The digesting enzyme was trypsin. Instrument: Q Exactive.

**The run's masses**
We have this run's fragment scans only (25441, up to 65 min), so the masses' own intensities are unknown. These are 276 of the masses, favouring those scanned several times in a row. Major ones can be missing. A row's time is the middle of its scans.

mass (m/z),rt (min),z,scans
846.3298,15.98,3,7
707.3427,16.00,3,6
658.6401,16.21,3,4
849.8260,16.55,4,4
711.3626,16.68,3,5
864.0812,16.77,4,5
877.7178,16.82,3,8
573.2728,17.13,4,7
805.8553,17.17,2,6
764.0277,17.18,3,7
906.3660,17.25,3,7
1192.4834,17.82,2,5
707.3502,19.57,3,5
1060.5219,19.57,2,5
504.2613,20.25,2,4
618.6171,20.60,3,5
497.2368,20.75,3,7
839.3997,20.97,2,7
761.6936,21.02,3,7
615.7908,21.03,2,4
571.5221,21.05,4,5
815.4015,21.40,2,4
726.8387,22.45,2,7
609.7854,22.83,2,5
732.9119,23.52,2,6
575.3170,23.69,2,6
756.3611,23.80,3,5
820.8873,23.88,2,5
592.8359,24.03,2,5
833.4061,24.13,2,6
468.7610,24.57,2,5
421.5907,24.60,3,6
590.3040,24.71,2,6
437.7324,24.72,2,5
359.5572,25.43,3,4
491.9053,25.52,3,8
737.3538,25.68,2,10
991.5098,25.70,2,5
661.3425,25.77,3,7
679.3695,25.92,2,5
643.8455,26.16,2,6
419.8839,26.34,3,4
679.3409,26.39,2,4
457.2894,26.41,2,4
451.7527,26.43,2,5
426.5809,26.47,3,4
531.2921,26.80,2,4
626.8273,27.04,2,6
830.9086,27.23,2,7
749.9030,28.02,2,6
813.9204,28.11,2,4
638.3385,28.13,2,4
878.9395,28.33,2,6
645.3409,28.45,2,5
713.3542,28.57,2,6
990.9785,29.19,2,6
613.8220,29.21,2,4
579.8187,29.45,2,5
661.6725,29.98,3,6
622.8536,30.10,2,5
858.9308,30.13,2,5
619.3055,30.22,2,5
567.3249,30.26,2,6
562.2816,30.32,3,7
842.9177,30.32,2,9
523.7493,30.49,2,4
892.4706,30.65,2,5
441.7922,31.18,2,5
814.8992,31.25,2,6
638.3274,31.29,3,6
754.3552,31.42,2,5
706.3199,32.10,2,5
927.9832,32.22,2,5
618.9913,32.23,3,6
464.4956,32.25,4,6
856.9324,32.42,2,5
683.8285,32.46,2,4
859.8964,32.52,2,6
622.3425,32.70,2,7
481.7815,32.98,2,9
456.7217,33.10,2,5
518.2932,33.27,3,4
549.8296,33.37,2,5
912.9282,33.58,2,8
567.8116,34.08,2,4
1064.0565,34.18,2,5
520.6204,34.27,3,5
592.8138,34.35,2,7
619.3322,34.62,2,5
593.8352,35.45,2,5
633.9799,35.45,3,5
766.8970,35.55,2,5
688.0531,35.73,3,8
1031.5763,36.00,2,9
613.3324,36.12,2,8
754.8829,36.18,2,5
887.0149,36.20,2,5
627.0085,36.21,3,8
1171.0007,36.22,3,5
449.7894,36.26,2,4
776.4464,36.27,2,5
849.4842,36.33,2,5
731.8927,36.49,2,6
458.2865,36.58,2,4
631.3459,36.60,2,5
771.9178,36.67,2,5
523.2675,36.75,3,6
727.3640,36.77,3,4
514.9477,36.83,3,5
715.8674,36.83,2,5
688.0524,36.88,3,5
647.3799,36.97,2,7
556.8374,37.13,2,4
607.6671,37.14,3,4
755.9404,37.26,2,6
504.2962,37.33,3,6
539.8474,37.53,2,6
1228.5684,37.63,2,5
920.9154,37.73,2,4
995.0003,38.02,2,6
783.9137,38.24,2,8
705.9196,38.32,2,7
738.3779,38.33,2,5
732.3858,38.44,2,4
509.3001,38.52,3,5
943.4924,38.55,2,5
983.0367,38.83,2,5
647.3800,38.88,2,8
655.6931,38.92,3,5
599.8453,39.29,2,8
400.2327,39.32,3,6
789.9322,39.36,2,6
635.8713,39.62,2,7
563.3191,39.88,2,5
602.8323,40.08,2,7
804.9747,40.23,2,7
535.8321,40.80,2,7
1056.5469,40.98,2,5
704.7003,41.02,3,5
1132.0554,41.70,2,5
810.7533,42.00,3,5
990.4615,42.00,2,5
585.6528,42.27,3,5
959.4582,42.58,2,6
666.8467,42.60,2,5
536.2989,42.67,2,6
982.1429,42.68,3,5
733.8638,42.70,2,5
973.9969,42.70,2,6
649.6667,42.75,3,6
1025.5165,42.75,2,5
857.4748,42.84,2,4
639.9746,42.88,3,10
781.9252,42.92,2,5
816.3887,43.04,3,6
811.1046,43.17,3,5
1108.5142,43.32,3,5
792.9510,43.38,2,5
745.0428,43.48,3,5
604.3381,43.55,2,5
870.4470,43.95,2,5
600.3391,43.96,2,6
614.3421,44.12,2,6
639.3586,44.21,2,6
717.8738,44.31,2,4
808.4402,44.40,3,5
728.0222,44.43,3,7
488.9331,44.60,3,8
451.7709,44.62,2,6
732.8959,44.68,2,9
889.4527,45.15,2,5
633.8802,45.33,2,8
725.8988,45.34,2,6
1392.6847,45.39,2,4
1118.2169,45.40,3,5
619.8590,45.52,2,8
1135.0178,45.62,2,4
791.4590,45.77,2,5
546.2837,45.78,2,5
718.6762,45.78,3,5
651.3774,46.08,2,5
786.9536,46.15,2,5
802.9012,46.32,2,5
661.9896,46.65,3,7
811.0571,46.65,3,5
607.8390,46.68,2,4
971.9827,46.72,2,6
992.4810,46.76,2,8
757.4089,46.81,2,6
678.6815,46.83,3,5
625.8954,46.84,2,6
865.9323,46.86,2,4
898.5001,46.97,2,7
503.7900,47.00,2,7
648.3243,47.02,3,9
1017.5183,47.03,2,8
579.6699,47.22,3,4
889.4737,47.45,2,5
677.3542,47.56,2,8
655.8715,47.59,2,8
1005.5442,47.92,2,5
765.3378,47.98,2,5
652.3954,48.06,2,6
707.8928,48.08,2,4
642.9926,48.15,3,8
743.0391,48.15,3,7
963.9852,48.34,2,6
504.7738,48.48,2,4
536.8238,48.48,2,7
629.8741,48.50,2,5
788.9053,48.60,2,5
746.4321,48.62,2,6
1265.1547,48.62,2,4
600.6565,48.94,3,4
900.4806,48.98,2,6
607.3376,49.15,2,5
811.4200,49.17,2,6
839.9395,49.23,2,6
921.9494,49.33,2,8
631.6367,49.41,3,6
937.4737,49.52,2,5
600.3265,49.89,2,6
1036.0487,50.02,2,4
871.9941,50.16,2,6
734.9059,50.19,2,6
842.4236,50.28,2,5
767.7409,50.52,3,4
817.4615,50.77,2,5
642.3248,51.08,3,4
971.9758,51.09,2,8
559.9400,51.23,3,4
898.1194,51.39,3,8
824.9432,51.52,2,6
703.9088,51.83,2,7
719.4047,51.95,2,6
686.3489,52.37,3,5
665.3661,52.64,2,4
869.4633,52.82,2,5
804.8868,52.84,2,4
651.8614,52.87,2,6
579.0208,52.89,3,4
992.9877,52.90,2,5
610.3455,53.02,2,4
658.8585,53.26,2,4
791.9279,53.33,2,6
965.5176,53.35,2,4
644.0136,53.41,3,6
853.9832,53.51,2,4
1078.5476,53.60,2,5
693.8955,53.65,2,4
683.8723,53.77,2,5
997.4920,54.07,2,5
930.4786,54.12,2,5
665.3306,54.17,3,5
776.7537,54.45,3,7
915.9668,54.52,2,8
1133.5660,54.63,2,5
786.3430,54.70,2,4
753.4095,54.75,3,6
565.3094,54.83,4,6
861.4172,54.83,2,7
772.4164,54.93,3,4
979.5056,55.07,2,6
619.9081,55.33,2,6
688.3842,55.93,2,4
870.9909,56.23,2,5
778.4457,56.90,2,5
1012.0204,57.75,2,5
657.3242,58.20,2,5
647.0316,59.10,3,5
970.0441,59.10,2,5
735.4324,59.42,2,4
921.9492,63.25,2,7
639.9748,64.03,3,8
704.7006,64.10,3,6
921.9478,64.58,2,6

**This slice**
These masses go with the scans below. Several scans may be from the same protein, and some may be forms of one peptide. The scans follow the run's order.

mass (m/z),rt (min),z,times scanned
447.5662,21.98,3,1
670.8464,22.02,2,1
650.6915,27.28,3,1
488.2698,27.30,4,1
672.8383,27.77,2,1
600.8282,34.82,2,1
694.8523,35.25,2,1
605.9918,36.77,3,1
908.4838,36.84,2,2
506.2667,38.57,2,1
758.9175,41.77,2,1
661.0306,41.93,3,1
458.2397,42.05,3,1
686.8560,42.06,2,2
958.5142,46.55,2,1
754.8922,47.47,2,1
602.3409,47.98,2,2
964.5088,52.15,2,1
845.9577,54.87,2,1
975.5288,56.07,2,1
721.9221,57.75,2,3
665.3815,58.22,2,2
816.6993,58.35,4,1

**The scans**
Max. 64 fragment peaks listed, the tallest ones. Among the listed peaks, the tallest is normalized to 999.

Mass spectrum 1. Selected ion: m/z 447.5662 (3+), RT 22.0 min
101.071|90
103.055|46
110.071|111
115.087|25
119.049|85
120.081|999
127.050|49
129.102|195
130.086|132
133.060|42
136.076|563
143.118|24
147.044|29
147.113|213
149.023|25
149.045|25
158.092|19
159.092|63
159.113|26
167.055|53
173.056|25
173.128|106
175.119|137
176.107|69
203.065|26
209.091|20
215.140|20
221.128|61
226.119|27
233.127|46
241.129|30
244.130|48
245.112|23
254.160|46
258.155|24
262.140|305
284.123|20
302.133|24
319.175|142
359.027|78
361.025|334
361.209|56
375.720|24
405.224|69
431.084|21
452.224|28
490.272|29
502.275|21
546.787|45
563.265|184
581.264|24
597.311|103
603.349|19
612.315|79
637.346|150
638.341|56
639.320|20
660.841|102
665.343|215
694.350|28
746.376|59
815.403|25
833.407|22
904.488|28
Proposed sequence: FTRPYIDSVDK
Assignment confidence: very strong, 99%
Ions assigned: immonium F (120.08); y1-H2O (129.10); y1-NH3 (130.09); immonium Y (136.08); y1 (147.11); DS internal (203.07); a2 (221.13); y2-H2O (244.13); y2-NH3 (245.11); RP internal (254.16); TR internal (258.16); y2 (262.14); DSV-H2O internal (284.12); DSV internal (302.13); y3 (361.21); b3 (405.22); b4 (502.28); y9²⁺ (546.79); y5 (563.27); y10²⁺ (597.31); a5 (637.35); b5 (665.34)

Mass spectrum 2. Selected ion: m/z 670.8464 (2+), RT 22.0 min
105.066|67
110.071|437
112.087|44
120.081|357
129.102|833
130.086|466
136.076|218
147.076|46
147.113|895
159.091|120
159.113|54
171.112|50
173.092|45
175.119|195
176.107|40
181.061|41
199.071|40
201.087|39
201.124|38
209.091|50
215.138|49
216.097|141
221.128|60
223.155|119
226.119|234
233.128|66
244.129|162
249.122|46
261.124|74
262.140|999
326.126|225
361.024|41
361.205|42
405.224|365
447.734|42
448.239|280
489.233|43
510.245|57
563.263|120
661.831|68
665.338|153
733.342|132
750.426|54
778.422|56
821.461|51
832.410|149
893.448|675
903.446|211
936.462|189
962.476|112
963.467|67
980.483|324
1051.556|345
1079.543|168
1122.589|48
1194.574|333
The same neutral mass as scan 1, at another charge and at about the same time. Shared peaks include that scan's b3, b5, y1, y2, y3 and y5.
Proposed sequence: FTRPYIDSVDK
Assignment confidence: very strong, 99%
Ions assigned: immonium R-NH3 (112.09); immonium F (120.08); y1-H2O (129.10); y1-NH3 (130.09); immonium Y (136.08); y1 (147.11); a2 (221.13); PY-CO internal (233.13); y2-H2O (244.13); b2 (249.12); PY internal (261.12); y2 (262.14); y3 (361.21); b3 (405.22); y4 (448.24); PYID internal (489.23); y5 (563.26); parent-H2O²⁺ (661.83); b5 (665.34); a6 (750.43); b6 (778.42); b7 (893.45); y8 (936.46); b8-H2O (962.48); b8 (980.48); a9 (1051.56); b9 (1079.54); b10 (1194.57)

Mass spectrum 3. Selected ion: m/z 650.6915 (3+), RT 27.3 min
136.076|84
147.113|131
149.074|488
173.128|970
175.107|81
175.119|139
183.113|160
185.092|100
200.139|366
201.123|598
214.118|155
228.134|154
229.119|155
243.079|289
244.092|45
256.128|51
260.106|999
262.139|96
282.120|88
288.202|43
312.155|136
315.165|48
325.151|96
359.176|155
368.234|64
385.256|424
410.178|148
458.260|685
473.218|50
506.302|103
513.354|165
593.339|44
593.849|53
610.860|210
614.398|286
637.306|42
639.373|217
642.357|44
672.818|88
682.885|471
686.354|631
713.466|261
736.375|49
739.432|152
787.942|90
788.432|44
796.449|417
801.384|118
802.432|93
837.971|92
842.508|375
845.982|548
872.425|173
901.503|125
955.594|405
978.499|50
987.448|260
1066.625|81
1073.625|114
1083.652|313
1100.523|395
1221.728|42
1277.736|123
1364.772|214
Proposed sequence: MQVNISGHQLEVTKPLR
Assignment confidence: very strong, 99%
Ions assigned: IS-CO internal (173.13); y1 (175.12); IS-H2O internal (183.11); QV-CO internal (200.14); IS internal (201.12); VN internal (214.12); QV internal (228.13); EV internal (229.12); b2-NH3 (243.08); b2 (260.11); SGH internal (282.12); y2 (288.20); NIS internal (315.17); b3 (359.18); y3-NH3 (368.23); y3 (385.26); SGHQ internal (410.18); EVTK internal (458.26); b4 (473.22); y4 (513.35); y10²⁺ (610.86); y5 (614.40); y11²⁺ (639.37); y12²⁺ (682.89); y6 (713.47); y13²⁺ (739.43); y14-NH3²⁺ (787.94); y14²⁺ (796.45); y7 (842.51); y15²⁺ (845.98); y16-NH3²⁺ (901.50); y8 (955.59); y9-NH3 (1066.63); y9 (1083.65); y11 (1277.74); y12 (1364.77)

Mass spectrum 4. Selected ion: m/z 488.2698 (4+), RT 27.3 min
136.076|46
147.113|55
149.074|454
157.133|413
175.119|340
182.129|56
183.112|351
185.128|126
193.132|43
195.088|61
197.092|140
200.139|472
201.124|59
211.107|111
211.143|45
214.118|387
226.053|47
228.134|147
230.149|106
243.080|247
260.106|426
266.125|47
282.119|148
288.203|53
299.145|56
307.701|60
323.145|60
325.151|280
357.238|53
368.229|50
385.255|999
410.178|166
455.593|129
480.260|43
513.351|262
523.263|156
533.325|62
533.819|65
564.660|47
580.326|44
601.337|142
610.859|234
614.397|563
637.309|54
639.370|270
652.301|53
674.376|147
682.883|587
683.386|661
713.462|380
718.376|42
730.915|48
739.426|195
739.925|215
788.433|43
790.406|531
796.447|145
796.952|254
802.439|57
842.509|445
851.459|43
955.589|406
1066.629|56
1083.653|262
Same neutral mass as scan 3, at another charge and at about the same time. Recurring here: scan 3's y7, y8, y9, y10²⁺, y11²⁺, y12²⁺, y13²⁺ and y14²⁺.
Proposed sequence: MQVNISGHQLEVTKPLR
Assignment confidence: very strong, 99%
Ions assigned: y1 (175.12); IS-H2O internal (183.11); y3²⁺ (193.13); GH internal (195.09); QV-CO internal (200.14); IS internal (201.12); PL internal (211.14); VN internal (214.12); QV internal (228.13); TK internal (230.15); b2-NH3 (243.08); b2 (260.11); HQ internal (266.13); SGH internal (282.12); y2 (288.20); y5²⁺ (307.70); GHQ internal (323.15); y6²⁺ (357.24); y3-NH3 (368.23); y3 (385.26); SGHQ internal (410.18); y12³⁺ (455.59); y4 (513.35); y9-H2O²⁺ (533.33); y9-NH3²⁺ (533.82); y10²⁺ (610.86); y5 (614.40); y11²⁺ (639.37); y12-NH3²⁺ (674.38); y12²⁺ (682.88); y12²⁺ isotope (683.39); y6 (713.46); y13-NH3²⁺ (730.92); y13²⁺ (739.43); y13²⁺ isotope (739.93); y14²⁺ (796.45); y14²⁺ isotope (796.95); y7 (842.51); y8 (955.59); y9-NH3 (1066.63); y9 (1083.65)

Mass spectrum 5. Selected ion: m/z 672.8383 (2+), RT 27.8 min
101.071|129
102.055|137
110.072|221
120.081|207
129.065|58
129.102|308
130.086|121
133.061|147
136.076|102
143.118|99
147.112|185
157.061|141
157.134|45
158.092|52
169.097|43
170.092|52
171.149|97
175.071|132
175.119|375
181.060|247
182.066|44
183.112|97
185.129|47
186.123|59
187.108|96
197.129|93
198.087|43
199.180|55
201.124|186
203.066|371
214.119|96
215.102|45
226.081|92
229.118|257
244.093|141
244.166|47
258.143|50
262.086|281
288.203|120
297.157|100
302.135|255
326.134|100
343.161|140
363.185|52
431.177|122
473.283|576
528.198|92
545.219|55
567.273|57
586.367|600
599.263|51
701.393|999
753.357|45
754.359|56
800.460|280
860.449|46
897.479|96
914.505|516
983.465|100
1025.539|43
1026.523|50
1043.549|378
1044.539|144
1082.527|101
Proposed sequence: SDVENVDVAQLR
Assignment confidence: very strong, 99%
Ions assigned: immonium Q (101.07); immonium E (102.06); y1-NH3 (158.09); a2 (175.07); y1 (175.12); NV-CO internal (186.12); DV-CO internal (187.11); VE-CO internal (201.12); b2 (203.07); NV internal (214.12); DV internal (215.10); EN-H2O internal (226.08); VE internal (229.12); EN internal (244.09); y2 (288.20); b3 (302.14); VEN internal (343.16); b4 (431.18); b5-NH3 (528.20); b5 (545.22); y5 (586.37); y6 (701.39); y7 (800.46); y8-NH3 (897.48); y8 (914.51); y9-H2O (1025.54); y9-NH3 (1026.52); y9 (1043.55)

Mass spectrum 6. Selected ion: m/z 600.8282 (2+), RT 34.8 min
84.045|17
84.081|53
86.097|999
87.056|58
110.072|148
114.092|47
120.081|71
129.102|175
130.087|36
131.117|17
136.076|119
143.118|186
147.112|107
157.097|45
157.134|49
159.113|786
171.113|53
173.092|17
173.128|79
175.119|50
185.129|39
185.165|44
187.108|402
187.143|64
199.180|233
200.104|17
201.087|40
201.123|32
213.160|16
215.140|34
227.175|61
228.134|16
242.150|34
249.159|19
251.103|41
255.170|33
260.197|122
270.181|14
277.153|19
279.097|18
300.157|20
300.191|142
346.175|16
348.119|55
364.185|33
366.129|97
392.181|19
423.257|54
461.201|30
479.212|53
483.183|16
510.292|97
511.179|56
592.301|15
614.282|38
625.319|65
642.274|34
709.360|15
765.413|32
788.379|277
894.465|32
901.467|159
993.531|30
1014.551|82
Proposed sequence: SVIIYDSYLK
Assignment confidence: very strong, 99%
Ions assigned: immonium K-NH3 (84.08); immonium L/I (86.10); y1-H2O (129.10); y1-NH3 (130.09); immonium Y (136.08); y1 (147.11); a2 (159.11); VI-CO internal (185.17); b2 (187.11); II-CO internal (199.18); VI internal (213.16); II internal (227.18); IY-CO internal (249.16); SY internal (251.10); y2 (260.20); IY internal (277.15); YD internal (279.10); b3 (300.19); SYL-H2O internal (346.18); YDS-H2O internal (348.12); SYL internal (364.19); YDS internal (366.13); IYD internal (392.18); y3 (423.26); IYDS internal (479.21); y4 (510.29); y5 (625.32); y6 (788.38); y7 (901.47); y8 (1014.55)

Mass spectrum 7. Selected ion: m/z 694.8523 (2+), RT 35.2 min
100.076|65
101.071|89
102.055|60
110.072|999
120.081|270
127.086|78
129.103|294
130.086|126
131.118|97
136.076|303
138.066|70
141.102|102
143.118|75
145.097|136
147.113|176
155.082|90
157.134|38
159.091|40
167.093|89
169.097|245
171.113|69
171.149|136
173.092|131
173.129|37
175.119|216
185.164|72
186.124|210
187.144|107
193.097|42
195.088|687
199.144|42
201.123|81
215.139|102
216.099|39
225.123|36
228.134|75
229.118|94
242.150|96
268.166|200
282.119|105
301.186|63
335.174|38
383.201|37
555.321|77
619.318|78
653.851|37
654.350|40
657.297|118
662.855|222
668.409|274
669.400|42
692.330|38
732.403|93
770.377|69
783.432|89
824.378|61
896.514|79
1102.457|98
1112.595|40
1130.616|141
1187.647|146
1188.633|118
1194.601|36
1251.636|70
Proposed sequence: no reliable match

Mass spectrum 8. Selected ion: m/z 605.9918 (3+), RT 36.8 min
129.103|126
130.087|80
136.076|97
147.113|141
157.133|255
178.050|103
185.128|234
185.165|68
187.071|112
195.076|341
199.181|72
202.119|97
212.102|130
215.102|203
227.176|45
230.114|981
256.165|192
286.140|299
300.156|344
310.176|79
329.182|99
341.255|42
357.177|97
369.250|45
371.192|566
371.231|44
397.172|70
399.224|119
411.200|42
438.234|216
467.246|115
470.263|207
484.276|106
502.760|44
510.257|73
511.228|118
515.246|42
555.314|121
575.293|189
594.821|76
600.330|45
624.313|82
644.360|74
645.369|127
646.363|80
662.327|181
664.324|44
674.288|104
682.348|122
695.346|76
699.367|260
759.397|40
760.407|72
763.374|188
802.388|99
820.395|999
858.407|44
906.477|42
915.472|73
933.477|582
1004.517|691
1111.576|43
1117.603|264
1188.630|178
Proposed sequence: TQVDALAIAIGTSHGAYK
Assignment confidence: very strong, 99%
Ions assigned: y1-H2O (129.10); y1-NH3 (130.09); immonium Y (136.08); y1 (147.11); AL-CO internal (157.13); AL internal (185.13); DA internal (187.07); a2 (202.12); b2-H2O (212.10); VD internal (215.10); b2 (230.11); ALA internal (256.17); VDA internal (286.14); DAL internal (300.16); y2 (310.18); b3 (329.18); ALAI internal (369.25); DALA internal (371.19); VDAL internal (399.22); y4 (438.23); y9²⁺ (467.25); y10²⁺ (502.76); b5 (515.25); y5 (575.29); y12²⁺ (594.82); y6 (662.33); b7 (699.37); y7 (763.37); y8-H2O (802.39); y8 (820.40); y9-H2O (915.47); y9 (933.48); y10 (1004.52); y11 (1117.60); y12 (1188.63)

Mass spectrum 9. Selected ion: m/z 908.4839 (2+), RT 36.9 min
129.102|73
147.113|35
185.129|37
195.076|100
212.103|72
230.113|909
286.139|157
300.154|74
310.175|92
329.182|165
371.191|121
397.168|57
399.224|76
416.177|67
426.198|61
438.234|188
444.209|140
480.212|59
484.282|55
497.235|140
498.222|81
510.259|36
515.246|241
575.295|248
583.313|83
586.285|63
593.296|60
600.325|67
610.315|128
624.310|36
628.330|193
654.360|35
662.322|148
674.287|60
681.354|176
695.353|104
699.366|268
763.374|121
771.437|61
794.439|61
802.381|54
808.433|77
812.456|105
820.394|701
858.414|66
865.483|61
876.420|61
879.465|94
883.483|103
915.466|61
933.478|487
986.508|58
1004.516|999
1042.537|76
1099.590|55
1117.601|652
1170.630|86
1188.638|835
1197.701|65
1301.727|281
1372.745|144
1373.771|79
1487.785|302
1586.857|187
The same neutral mass as scan 8, at another charge and at about the same time. The peaks in common include that scan's y5, y6, y7, y8, y9, y10, y11 and y12.
Proposed sequence: TQVDALAIAIGTSHGAYK
Assignment confidence: very strong, 99%
Ions assigned: y1-H2O (129.10); y1 (147.11); AL internal (185.13); b2-H2O (212.10); b2 (230.11); VDA internal (286.14); DAL internal (300.15); y2 (310.18); b3 (329.18); DALA internal (371.19); VDAL internal (399.22); b4-H2O (426.20); y4 (438.23); b4 (444.21); b5-H2O (497.24); b5-NH3 (498.22); b5 (515.25); y5 (575.30); b6-H2O (610.32); b6 (628.33); y6 (662.32); b7-H2O (681.35); b7 (699.37); y7 (763.37); b8-H2O (794.44); y8-H2O (802.38); b8 (812.46); y8 (820.39); b9-H2O (865.48); b9 (883.48); y9-H2O (915.47); y9 (933.48); y10-H2O (986.51); y10 (1004.52); y11-H2O (1099.59); y11 (1117.60); y12-H2O (1170.63); y12 (1188.64); y13 (1301.73); y15 (1487.79); y16 (1586.86)

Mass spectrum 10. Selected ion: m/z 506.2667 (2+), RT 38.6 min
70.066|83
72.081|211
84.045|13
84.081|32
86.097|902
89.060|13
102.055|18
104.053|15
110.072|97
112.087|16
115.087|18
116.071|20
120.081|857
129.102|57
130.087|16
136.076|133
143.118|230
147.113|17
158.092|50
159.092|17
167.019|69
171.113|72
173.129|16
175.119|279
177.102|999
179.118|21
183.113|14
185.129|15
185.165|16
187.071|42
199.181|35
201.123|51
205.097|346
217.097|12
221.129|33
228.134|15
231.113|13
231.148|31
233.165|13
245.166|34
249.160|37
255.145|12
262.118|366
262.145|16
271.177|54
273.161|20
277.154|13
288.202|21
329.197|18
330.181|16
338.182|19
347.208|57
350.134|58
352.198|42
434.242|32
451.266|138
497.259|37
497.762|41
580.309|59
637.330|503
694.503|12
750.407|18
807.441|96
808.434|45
Proposed sequence: GFGLGEYLR
Assignment confidence: very strong, 99%
Ions assigned: immonium E-H2O (84.05); immonium L/I (86.10); immonium E (102.06); immonium R-NH3 (112.09); immonium F (120.08); immonium Y (136.08); GL-CO internal (143.12); y1-NH3 (158.09); GL internal (171.11); y1 (175.12); a2 (177.10); GE internal (187.07); b2 (205.10); GLG internal (228.13); YL-CO internal (249.16); b3 (262.12); y2-NH3 (271.18); YL internal (277.15); y2 (288.20); GEY internal (350.13); y3-NH3 (434.24); y3 (451.27); parent-H2O²⁺ (497.26); parent-H2O²⁺ isotope (497.76); y4 (580.31); y5 (637.33); y6 (750.41); y7 (807.44)

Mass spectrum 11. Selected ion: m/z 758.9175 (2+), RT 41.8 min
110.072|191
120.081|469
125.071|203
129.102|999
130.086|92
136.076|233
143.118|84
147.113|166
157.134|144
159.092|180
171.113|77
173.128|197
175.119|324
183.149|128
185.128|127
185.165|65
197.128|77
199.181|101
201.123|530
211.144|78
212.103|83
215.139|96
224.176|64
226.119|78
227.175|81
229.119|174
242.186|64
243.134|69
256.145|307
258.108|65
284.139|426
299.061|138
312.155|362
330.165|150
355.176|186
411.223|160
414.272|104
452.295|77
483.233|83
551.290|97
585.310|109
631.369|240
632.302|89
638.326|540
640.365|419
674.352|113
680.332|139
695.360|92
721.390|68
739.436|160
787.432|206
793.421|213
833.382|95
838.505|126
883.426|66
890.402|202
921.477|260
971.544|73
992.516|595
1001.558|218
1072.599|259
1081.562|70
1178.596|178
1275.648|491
Proposed sequence: KLPWAQIEQFTR
Assignment confidence: very strong, 99%
Ions assigned: immonium F (120.08); immonium W (159.09); y1 (175.12); b2-H2O (224.18); b2 (242.19); PWA internal (355.18); PWAQ internal (483.23); y4 (551.29); y10²⁺ (638.33); y5 (680.33); y6 (793.42); y7 (921.48); y8 (992.52); y9 (1178.60); y10 (1275.65)

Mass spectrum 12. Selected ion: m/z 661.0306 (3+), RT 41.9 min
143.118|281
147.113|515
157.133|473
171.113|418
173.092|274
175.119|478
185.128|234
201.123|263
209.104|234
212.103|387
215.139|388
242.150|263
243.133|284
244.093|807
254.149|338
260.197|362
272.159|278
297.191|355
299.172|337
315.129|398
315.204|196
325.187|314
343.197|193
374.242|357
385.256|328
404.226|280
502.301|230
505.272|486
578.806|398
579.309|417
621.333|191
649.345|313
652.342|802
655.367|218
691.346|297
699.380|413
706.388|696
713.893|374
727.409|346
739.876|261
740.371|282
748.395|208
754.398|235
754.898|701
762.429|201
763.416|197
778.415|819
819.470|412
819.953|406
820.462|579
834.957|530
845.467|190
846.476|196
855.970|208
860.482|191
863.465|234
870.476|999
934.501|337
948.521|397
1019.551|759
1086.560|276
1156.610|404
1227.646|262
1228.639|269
Proposed sequence: LGTALQGLAHAEIGFQGGLK
Assignment confidence: very strong, 99%
Ions assigned: a2 (143.12); y1 (147.11); b2 (171.11); GLA internal (242.15); b3-H2O (254.15); y2 (260.20); b3 (272.16); LQG internal (299.17); a4 (315.20); y6²⁺ (325.19); b4 (343.20); y4 (374.24); y5 (502.30); y11²⁺ (578.81); y11²⁺ isotope (579.31); parent-NH3³⁺ (655.37); y14²⁺ (699.38); y7 (706.39); y15-H2O²⁺ (754.40); y15-NH3²⁺ (754.90); y15²⁺ (763.42); y8 (819.47); y16²⁺ (819.95); y16²⁺ isotope (820.46); y17-H2O²⁺ (846.48); y19²⁺ (934.50); y9 (948.52); y10 (1019.55); y11 (1156.61); y12 (1227.65); y12 isotope (1228.64)

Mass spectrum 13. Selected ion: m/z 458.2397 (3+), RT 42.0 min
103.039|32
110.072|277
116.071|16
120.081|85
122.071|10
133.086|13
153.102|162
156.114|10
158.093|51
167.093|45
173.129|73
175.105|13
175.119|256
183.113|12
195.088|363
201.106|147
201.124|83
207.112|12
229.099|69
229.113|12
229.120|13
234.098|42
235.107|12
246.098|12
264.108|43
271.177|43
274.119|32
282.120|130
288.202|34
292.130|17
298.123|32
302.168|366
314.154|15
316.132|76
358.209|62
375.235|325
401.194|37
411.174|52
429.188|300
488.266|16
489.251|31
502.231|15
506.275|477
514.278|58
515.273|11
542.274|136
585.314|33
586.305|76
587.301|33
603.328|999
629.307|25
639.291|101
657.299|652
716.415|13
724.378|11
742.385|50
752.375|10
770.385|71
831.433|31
Proposed sequence: unassigned

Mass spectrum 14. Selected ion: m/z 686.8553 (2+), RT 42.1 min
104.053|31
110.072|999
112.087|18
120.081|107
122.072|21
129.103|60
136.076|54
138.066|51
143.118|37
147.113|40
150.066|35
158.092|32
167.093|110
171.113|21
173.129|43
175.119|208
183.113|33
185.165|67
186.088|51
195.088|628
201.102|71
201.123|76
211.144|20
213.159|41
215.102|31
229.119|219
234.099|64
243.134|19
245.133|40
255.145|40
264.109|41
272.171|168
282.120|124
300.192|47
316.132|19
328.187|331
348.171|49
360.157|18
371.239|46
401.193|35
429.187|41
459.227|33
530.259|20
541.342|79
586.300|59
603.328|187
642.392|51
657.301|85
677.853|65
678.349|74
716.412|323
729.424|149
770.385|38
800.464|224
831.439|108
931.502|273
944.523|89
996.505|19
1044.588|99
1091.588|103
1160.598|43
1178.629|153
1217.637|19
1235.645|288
Proposed sequence: unknown

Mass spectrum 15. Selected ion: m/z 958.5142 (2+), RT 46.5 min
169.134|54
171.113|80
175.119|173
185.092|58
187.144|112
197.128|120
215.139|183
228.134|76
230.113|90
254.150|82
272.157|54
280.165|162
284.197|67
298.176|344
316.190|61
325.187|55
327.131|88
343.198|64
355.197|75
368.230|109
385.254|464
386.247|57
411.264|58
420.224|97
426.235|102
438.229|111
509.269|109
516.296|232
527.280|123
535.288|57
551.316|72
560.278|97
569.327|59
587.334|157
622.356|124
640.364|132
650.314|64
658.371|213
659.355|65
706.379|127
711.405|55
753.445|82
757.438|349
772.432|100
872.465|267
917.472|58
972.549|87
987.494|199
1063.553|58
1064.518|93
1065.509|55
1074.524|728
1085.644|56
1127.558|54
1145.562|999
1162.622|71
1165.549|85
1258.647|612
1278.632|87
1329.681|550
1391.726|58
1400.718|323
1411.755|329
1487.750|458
Proposed sequence: LTTLSAALAGDAVAEM[Oxidation]PIR
Assignment confidence: very strong, 99%
Ions assigned: AV internal (171.11); y1 (175.12); a2 (187.14); b2-H2O (197.13); b2 (215.14); SAA internal (230.11); b3-H2O (298.18); b3 (316.19); LSAA internal (343.20); y3-NH3 (368.23); y3 (385.25); b4-H2O (411.26); b5 (516.30); b6-H2O (569.33); b6 (587.33); b7-H2O (640.36); b7 (658.37); b8-H2O (753.45); y10 (1074.52); y11-H2O (1127.56); y11 (1145.56); y12 (1258.65); y13 (1329.68); y14 (1400.72); y15 (1487.75)

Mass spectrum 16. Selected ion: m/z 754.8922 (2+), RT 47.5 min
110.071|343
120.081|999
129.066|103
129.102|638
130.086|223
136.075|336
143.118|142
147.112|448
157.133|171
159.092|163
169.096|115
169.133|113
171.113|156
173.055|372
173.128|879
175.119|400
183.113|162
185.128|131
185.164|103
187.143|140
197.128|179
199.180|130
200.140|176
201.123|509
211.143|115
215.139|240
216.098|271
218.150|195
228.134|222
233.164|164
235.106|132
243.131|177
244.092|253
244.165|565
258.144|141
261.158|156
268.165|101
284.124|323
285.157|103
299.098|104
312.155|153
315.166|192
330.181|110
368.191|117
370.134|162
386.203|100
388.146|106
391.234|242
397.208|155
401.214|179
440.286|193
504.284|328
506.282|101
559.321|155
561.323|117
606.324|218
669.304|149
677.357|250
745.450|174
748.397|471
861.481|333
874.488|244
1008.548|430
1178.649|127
Proposed sequence: DGASGLFLAASQFPK
Assignment confidence: very strong, 99%
Ions assigned: immonium F (120.08); y1-H2O (129.10); y1-NH3 (130.09); y1 (147.11); b2 (173.06); a3 (216.10); b3 (244.09); y2 (244.17); SGL internal (258.14); b5-H2O (370.13); b5 (388.15); y3 (391.23); y10²⁺ (561.32); y5 (606.32); y6 (677.36); y7 (748.40); y8 (861.48); y9 (1008.55); y11 (1178.65)

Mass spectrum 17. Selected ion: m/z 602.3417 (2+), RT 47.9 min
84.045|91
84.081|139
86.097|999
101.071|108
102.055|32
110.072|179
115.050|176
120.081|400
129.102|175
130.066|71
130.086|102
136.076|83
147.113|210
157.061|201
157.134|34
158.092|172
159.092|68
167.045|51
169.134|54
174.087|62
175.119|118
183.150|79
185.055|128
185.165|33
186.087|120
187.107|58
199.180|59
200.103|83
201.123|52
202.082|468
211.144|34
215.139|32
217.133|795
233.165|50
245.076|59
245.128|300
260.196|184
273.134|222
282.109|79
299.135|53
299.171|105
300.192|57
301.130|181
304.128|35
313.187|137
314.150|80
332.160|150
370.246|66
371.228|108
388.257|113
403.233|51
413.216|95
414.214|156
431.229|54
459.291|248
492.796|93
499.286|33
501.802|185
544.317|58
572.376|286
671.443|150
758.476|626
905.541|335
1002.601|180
Proposed sequence: SNPFSVLAQLK
Assignment confidence: very strong, 99%
Ions assigned: immonium Q-NH3 (84.05); immonium K-NH3 (84.08); immonium L/I (86.10); immonium Q (101.07); immonium F (120.08); y1-H2O (129.10); y1-NH3 (130.09); y1 (147.11); a2 (174.09); b2-NH3 (185.06); SV internal (187.11); AQ internal (200.10); b2 (202.08); PF-CO internal (217.13); PF internal (245.13); y2 (260.20); b3-NH3 (282.11); b3 (299.14); SVL internal (300.19); LAQ internal (313.19); PFS-H2O internal (314.15); PFS internal (332.16); y3-H2O (370.25); y3-NH3 (371.23); y3 (388.26); PFSV internal (431.23); y4 (459.29); y9-H2O²⁺ (492.80); y9²⁺ (501.80); y5 (572.38); y6 (671.44); y7 (758.48); y8 (905.54); y9 (1002.60)

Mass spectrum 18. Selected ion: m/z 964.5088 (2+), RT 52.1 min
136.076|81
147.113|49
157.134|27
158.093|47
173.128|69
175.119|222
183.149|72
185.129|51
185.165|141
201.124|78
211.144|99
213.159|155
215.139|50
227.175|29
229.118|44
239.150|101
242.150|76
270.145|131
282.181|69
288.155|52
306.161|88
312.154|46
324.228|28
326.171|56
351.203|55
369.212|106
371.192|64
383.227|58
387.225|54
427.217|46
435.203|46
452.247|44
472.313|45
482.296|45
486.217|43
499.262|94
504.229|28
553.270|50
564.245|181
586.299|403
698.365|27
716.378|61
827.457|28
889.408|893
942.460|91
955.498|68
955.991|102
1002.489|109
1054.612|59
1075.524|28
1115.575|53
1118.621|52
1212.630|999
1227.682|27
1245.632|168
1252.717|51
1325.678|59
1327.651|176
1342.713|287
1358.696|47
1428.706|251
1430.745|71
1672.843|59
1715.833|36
Proposed sequence: VRNEAIGLNFIDTYFR
Assignment confidence: very strong, 99%
Ions assigned: immonium Y (136.08); y1-NH3 (158.09); y1 (175.12); b2-NH3 (239.15); AIG internal (242.15); EAIG internal (371.19); b4 (499.26); b5-NH3 (553.27); y4 (586.30); parent-H2O²⁺ (955.50); parent-NH3²⁺ (955.99); y8 (1075.52); b11 (1227.68); y10 (1245.63); b12-NH3 (1325.68); b12 (1342.71); y11 (1358.70); y14 (1672.84)

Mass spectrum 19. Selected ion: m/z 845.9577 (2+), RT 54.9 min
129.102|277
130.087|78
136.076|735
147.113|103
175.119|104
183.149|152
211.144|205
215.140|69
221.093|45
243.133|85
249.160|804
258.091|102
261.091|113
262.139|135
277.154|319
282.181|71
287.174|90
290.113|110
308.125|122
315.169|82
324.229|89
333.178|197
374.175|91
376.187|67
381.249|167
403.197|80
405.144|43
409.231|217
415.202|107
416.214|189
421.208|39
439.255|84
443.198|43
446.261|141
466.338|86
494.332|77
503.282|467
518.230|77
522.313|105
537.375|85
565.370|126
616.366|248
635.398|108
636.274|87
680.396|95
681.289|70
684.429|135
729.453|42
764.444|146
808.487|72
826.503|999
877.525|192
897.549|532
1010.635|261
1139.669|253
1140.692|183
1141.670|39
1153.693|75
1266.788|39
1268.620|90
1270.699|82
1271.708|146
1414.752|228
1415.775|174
Proposed sequence: LYGSMELAPLIGLADK
Assignment confidence: very strong, 99%
Ions assigned: y1-H2O (129.10); y1-NH3 (130.09); immonium Y (136.08); y1 (147.11); PL-CO internal (183.15); PL internal (211.14); EL-CO internal (215.14); YG internal (221.09); EL internal (243.13); a2 (249.16); ME internal (261.09); y2 (262.14); b2 (277.15); LAP internal (282.18); YGS-H2O internal (290.11); YGS internal (308.13); y3-H2O (315.17); PLI internal (324.23); y3 (333.18); MEL internal (374.18); PLIG internal (381.25); b4-H2O (403.20); GSME internal (405.14); b4 (421.21); y4 (446.26); PLIGL internal (494.33); y5 (503.28); PLIGLA internal (565.37); y6 (616.37); b6 (681.29); y7 (729.45); y8-H2O (808.49); y8 (826.50); y9 (897.55); y10 (1010.64); y11 (1139.67); y12 (1270.70); y14 (1414.75)
Likely interfering peptide: TGKEPIEVFSLAINNIKPIVEVK [z=3] - b3 (287.17); b4 (416.21); y6 (684.43); y10 (1153.69)

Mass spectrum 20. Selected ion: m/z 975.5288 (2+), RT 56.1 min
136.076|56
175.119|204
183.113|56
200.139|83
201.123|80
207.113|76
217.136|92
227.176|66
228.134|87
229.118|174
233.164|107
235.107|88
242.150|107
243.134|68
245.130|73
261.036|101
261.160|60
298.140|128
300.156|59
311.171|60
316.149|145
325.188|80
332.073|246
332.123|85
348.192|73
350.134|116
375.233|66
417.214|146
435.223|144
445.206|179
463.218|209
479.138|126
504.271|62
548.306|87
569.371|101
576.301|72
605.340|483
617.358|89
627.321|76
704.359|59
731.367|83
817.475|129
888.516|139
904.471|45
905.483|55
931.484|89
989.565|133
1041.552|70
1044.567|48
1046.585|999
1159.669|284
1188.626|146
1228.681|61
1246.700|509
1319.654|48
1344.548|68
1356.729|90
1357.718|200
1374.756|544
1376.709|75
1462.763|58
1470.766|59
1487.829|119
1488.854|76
Proposed sequence: LDSFIQSIGTASILETVR
Assignment confidence: very strong, 99%
Ions assigned: y1 (175.12); a2 (201.12); SF-CO internal (207.11); IL internal (227.18); b2 (229.12); FI-CO internal (233.16); SF internal (235.11); IQ internal (242.15); LE internal (243.13); FI internal (261.16); b3-H2O (298.14); b3 (316.15); DSF-H2O internal (332.12); SFI internal (348.19); DSF internal (350.13); y3 (375.23); a4 (435.22); b4-H2O (445.21); b4 (463.22); y4 (504.27); a5 (548.31); b5 (576.30); y5 (617.36); b6 (704.36); y7 (817.48); y8 (888.52); b8 (904.47); y9 (989.57); y10 (1046.59); y11 (1159.67); y12-H2O (1228.68); y12 (1246.70); y13-H2O (1356.73); y13-NH3 (1357.72); y13 (1374.76); y14 (1487.83)

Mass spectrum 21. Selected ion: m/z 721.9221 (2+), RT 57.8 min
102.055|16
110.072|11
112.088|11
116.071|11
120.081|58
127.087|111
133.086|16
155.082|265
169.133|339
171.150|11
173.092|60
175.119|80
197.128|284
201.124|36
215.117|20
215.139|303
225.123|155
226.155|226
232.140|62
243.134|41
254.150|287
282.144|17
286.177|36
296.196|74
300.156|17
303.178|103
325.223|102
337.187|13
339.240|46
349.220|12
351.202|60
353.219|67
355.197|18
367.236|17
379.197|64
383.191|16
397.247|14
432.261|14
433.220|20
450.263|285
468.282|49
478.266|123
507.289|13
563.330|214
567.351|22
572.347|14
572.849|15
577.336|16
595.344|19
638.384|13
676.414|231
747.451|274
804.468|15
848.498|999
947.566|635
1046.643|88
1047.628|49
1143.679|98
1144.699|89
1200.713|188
Proposed sequence: ELGPVVTALLFAGR
Assignment confidence: very strong, 99%
Ions assigned: a1 (102.06); immonium R-NH3 (112.09); immonium F (120.08); GP-CO internal (127.09); GP internal (155.08); PV-CO internal (169.13); TA internal (173.09); y1 (175.12); PV internal (197.13); VT internal (201.12); y2-NH3 (215.12); a2 (215.14); b2-H2O (225.12); y2 (232.14); b2 (243.13); GPV internal (254.15); b3-H2O (282.14); TAL internal (286.18); PVV internal (296.20); b3 (300.16); y3 (303.18); GPVV internal (353.22); LGPV internal (367.24); b4-H2O (379.20); PVVT internal (397.25); y4-NH3 (433.22); PVVTA internal (468.28); b5-H2O (478.27); y5 (563.33); a6 (567.35); y11²⁺ (572.35); y11²⁺ isotope (572.85); b6-H2O (577.34); b6 (595.34); y6 (676.41); y7 (747.45); y8 (848.50); y9 (947.57); y10 (1046.64); y11 (1143.68); y12 (1200.71)

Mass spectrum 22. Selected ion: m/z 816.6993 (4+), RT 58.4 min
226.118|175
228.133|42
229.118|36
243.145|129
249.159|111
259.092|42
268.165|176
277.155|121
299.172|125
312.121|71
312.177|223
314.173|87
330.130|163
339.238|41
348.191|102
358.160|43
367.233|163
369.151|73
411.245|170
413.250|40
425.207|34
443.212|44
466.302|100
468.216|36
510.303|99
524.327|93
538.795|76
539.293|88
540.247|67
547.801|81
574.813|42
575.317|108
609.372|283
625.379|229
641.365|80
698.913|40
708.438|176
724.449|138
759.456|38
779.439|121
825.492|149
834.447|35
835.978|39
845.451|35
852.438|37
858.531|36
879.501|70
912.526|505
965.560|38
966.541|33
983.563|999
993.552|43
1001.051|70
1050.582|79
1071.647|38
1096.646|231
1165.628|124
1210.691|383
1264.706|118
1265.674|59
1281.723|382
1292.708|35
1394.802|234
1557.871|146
Proposed sequence: NKPVAVVGGGNTAVEEALYLANIASTVTLVHR
Assignment confidence: very strong, 99%
Ions assigned: b2-NH3 (226.12); NI internal (228.13); VE internal (229.12); b2 (243.15); LY-CO internal (249.16); EE internal (259.09); PVA internal (268.17); LY internal (277.16); LAN internal (299.17); EEA-H2O internal (312.12); y2 (312.18); EAL internal (314.17); EEA internal (330.13); ALY internal (348.19); VEE internal (358.16); PVAV internal (367.23); y3 (411.25); y7²⁺ (413.25); EEAL internal (443.21); PVAVV internal (466.30); b5 (510.30); y4 (524.33); b12-H2O²⁺ (538.80); b12-NH3²⁺ (539.29); b12²⁺ (547.80); b6 (609.37); y5 (625.38); y12²⁺ (641.37); b7 (708.44); y6 (724.45); y14²⁺ (779.44); y7 (825.49); y15²⁺ (835.98); b18-NH3²⁺ (845.45); b10 (879.50); y8 (912.53); y9-H2O (965.56); y9-NH3 (966.54); y9 (983.56); b11 (993.55); y31³⁺ (1050.58); y10 (1096.65); b13 (1165.63); y11 (1210.69); b14 (1264.71); y12 (1281.72); y13 (1394.80); y14 (1557.87)

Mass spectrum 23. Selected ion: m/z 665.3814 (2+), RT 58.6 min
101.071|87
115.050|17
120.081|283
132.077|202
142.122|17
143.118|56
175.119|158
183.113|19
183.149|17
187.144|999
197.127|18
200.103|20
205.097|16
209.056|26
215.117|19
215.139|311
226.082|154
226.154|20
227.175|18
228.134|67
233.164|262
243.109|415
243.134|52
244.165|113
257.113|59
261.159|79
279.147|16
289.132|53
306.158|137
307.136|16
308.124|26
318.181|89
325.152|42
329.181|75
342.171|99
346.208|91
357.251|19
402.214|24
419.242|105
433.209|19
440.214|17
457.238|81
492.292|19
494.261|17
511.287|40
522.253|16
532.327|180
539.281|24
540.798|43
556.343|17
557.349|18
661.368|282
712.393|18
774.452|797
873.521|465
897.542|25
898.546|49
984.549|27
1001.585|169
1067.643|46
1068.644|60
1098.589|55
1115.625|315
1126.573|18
Proposed sequence: TLNQVIELLMR
Assignment confidence: very strong, 99%
Ions assigned: immonium Q (101.07); y1 (175.12); a2 (187.14); b2-H2O (197.13); b2 (215.14); LL internal (227.18); LN internal (228.13); NQ internal (243.11); IE internal (243.13); y2-NH3 (289.13); y2 (306.16); b3 (329.18); y3-NH3 (402.21); y3 (419.24); b4-NH3 (440.21); b4 (457.24); y8-H2O²⁺ (492.29); y4 (532.33); b5-NH3 (539.28); y5 (661.37); y6 (774.45); y7 (873.52); y8-NH3 (984.55); y8 (1001.59); y9-NH3 (1098.59); y9 (1115.63)

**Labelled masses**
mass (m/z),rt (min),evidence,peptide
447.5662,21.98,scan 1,FTRPYIDSVDK
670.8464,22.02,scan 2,FTRPYIDSVDK
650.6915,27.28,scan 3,MQVNISGHQLEVTKPLR
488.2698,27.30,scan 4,MQVNISGHQLEVTKPLR
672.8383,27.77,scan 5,SDVENVDVAQLR
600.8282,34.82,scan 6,SVIIYDSYLK
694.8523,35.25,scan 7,unknown
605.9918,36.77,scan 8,TQVDALAIAIGTSHGAYK
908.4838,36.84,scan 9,TQVDALAIAIGTSHGAYK
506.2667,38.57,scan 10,GFGLGEYLR
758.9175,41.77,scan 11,KLPWAQIEQFTR
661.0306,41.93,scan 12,LGTALQGLAHAEIGFQGGLK
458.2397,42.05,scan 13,unknown
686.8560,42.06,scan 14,unknown
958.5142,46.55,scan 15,LTTLSAALAGDAVAEM[Oxidation]PIR
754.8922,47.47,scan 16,DGASGLFLAASQFPK
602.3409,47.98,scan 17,SNPFSVLAQLK
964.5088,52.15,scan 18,VRNEAIGLNFIDTYFR
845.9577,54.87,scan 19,LYGSMELAPLIGLADK
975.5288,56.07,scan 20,LDSFIQSIGTASILETVR
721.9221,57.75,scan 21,ELGPVVTALLFAGR
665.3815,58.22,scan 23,TLNQVIELLMR
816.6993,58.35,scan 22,NKPVAVVGGGNTAVEEALYLANIASTVTLVHR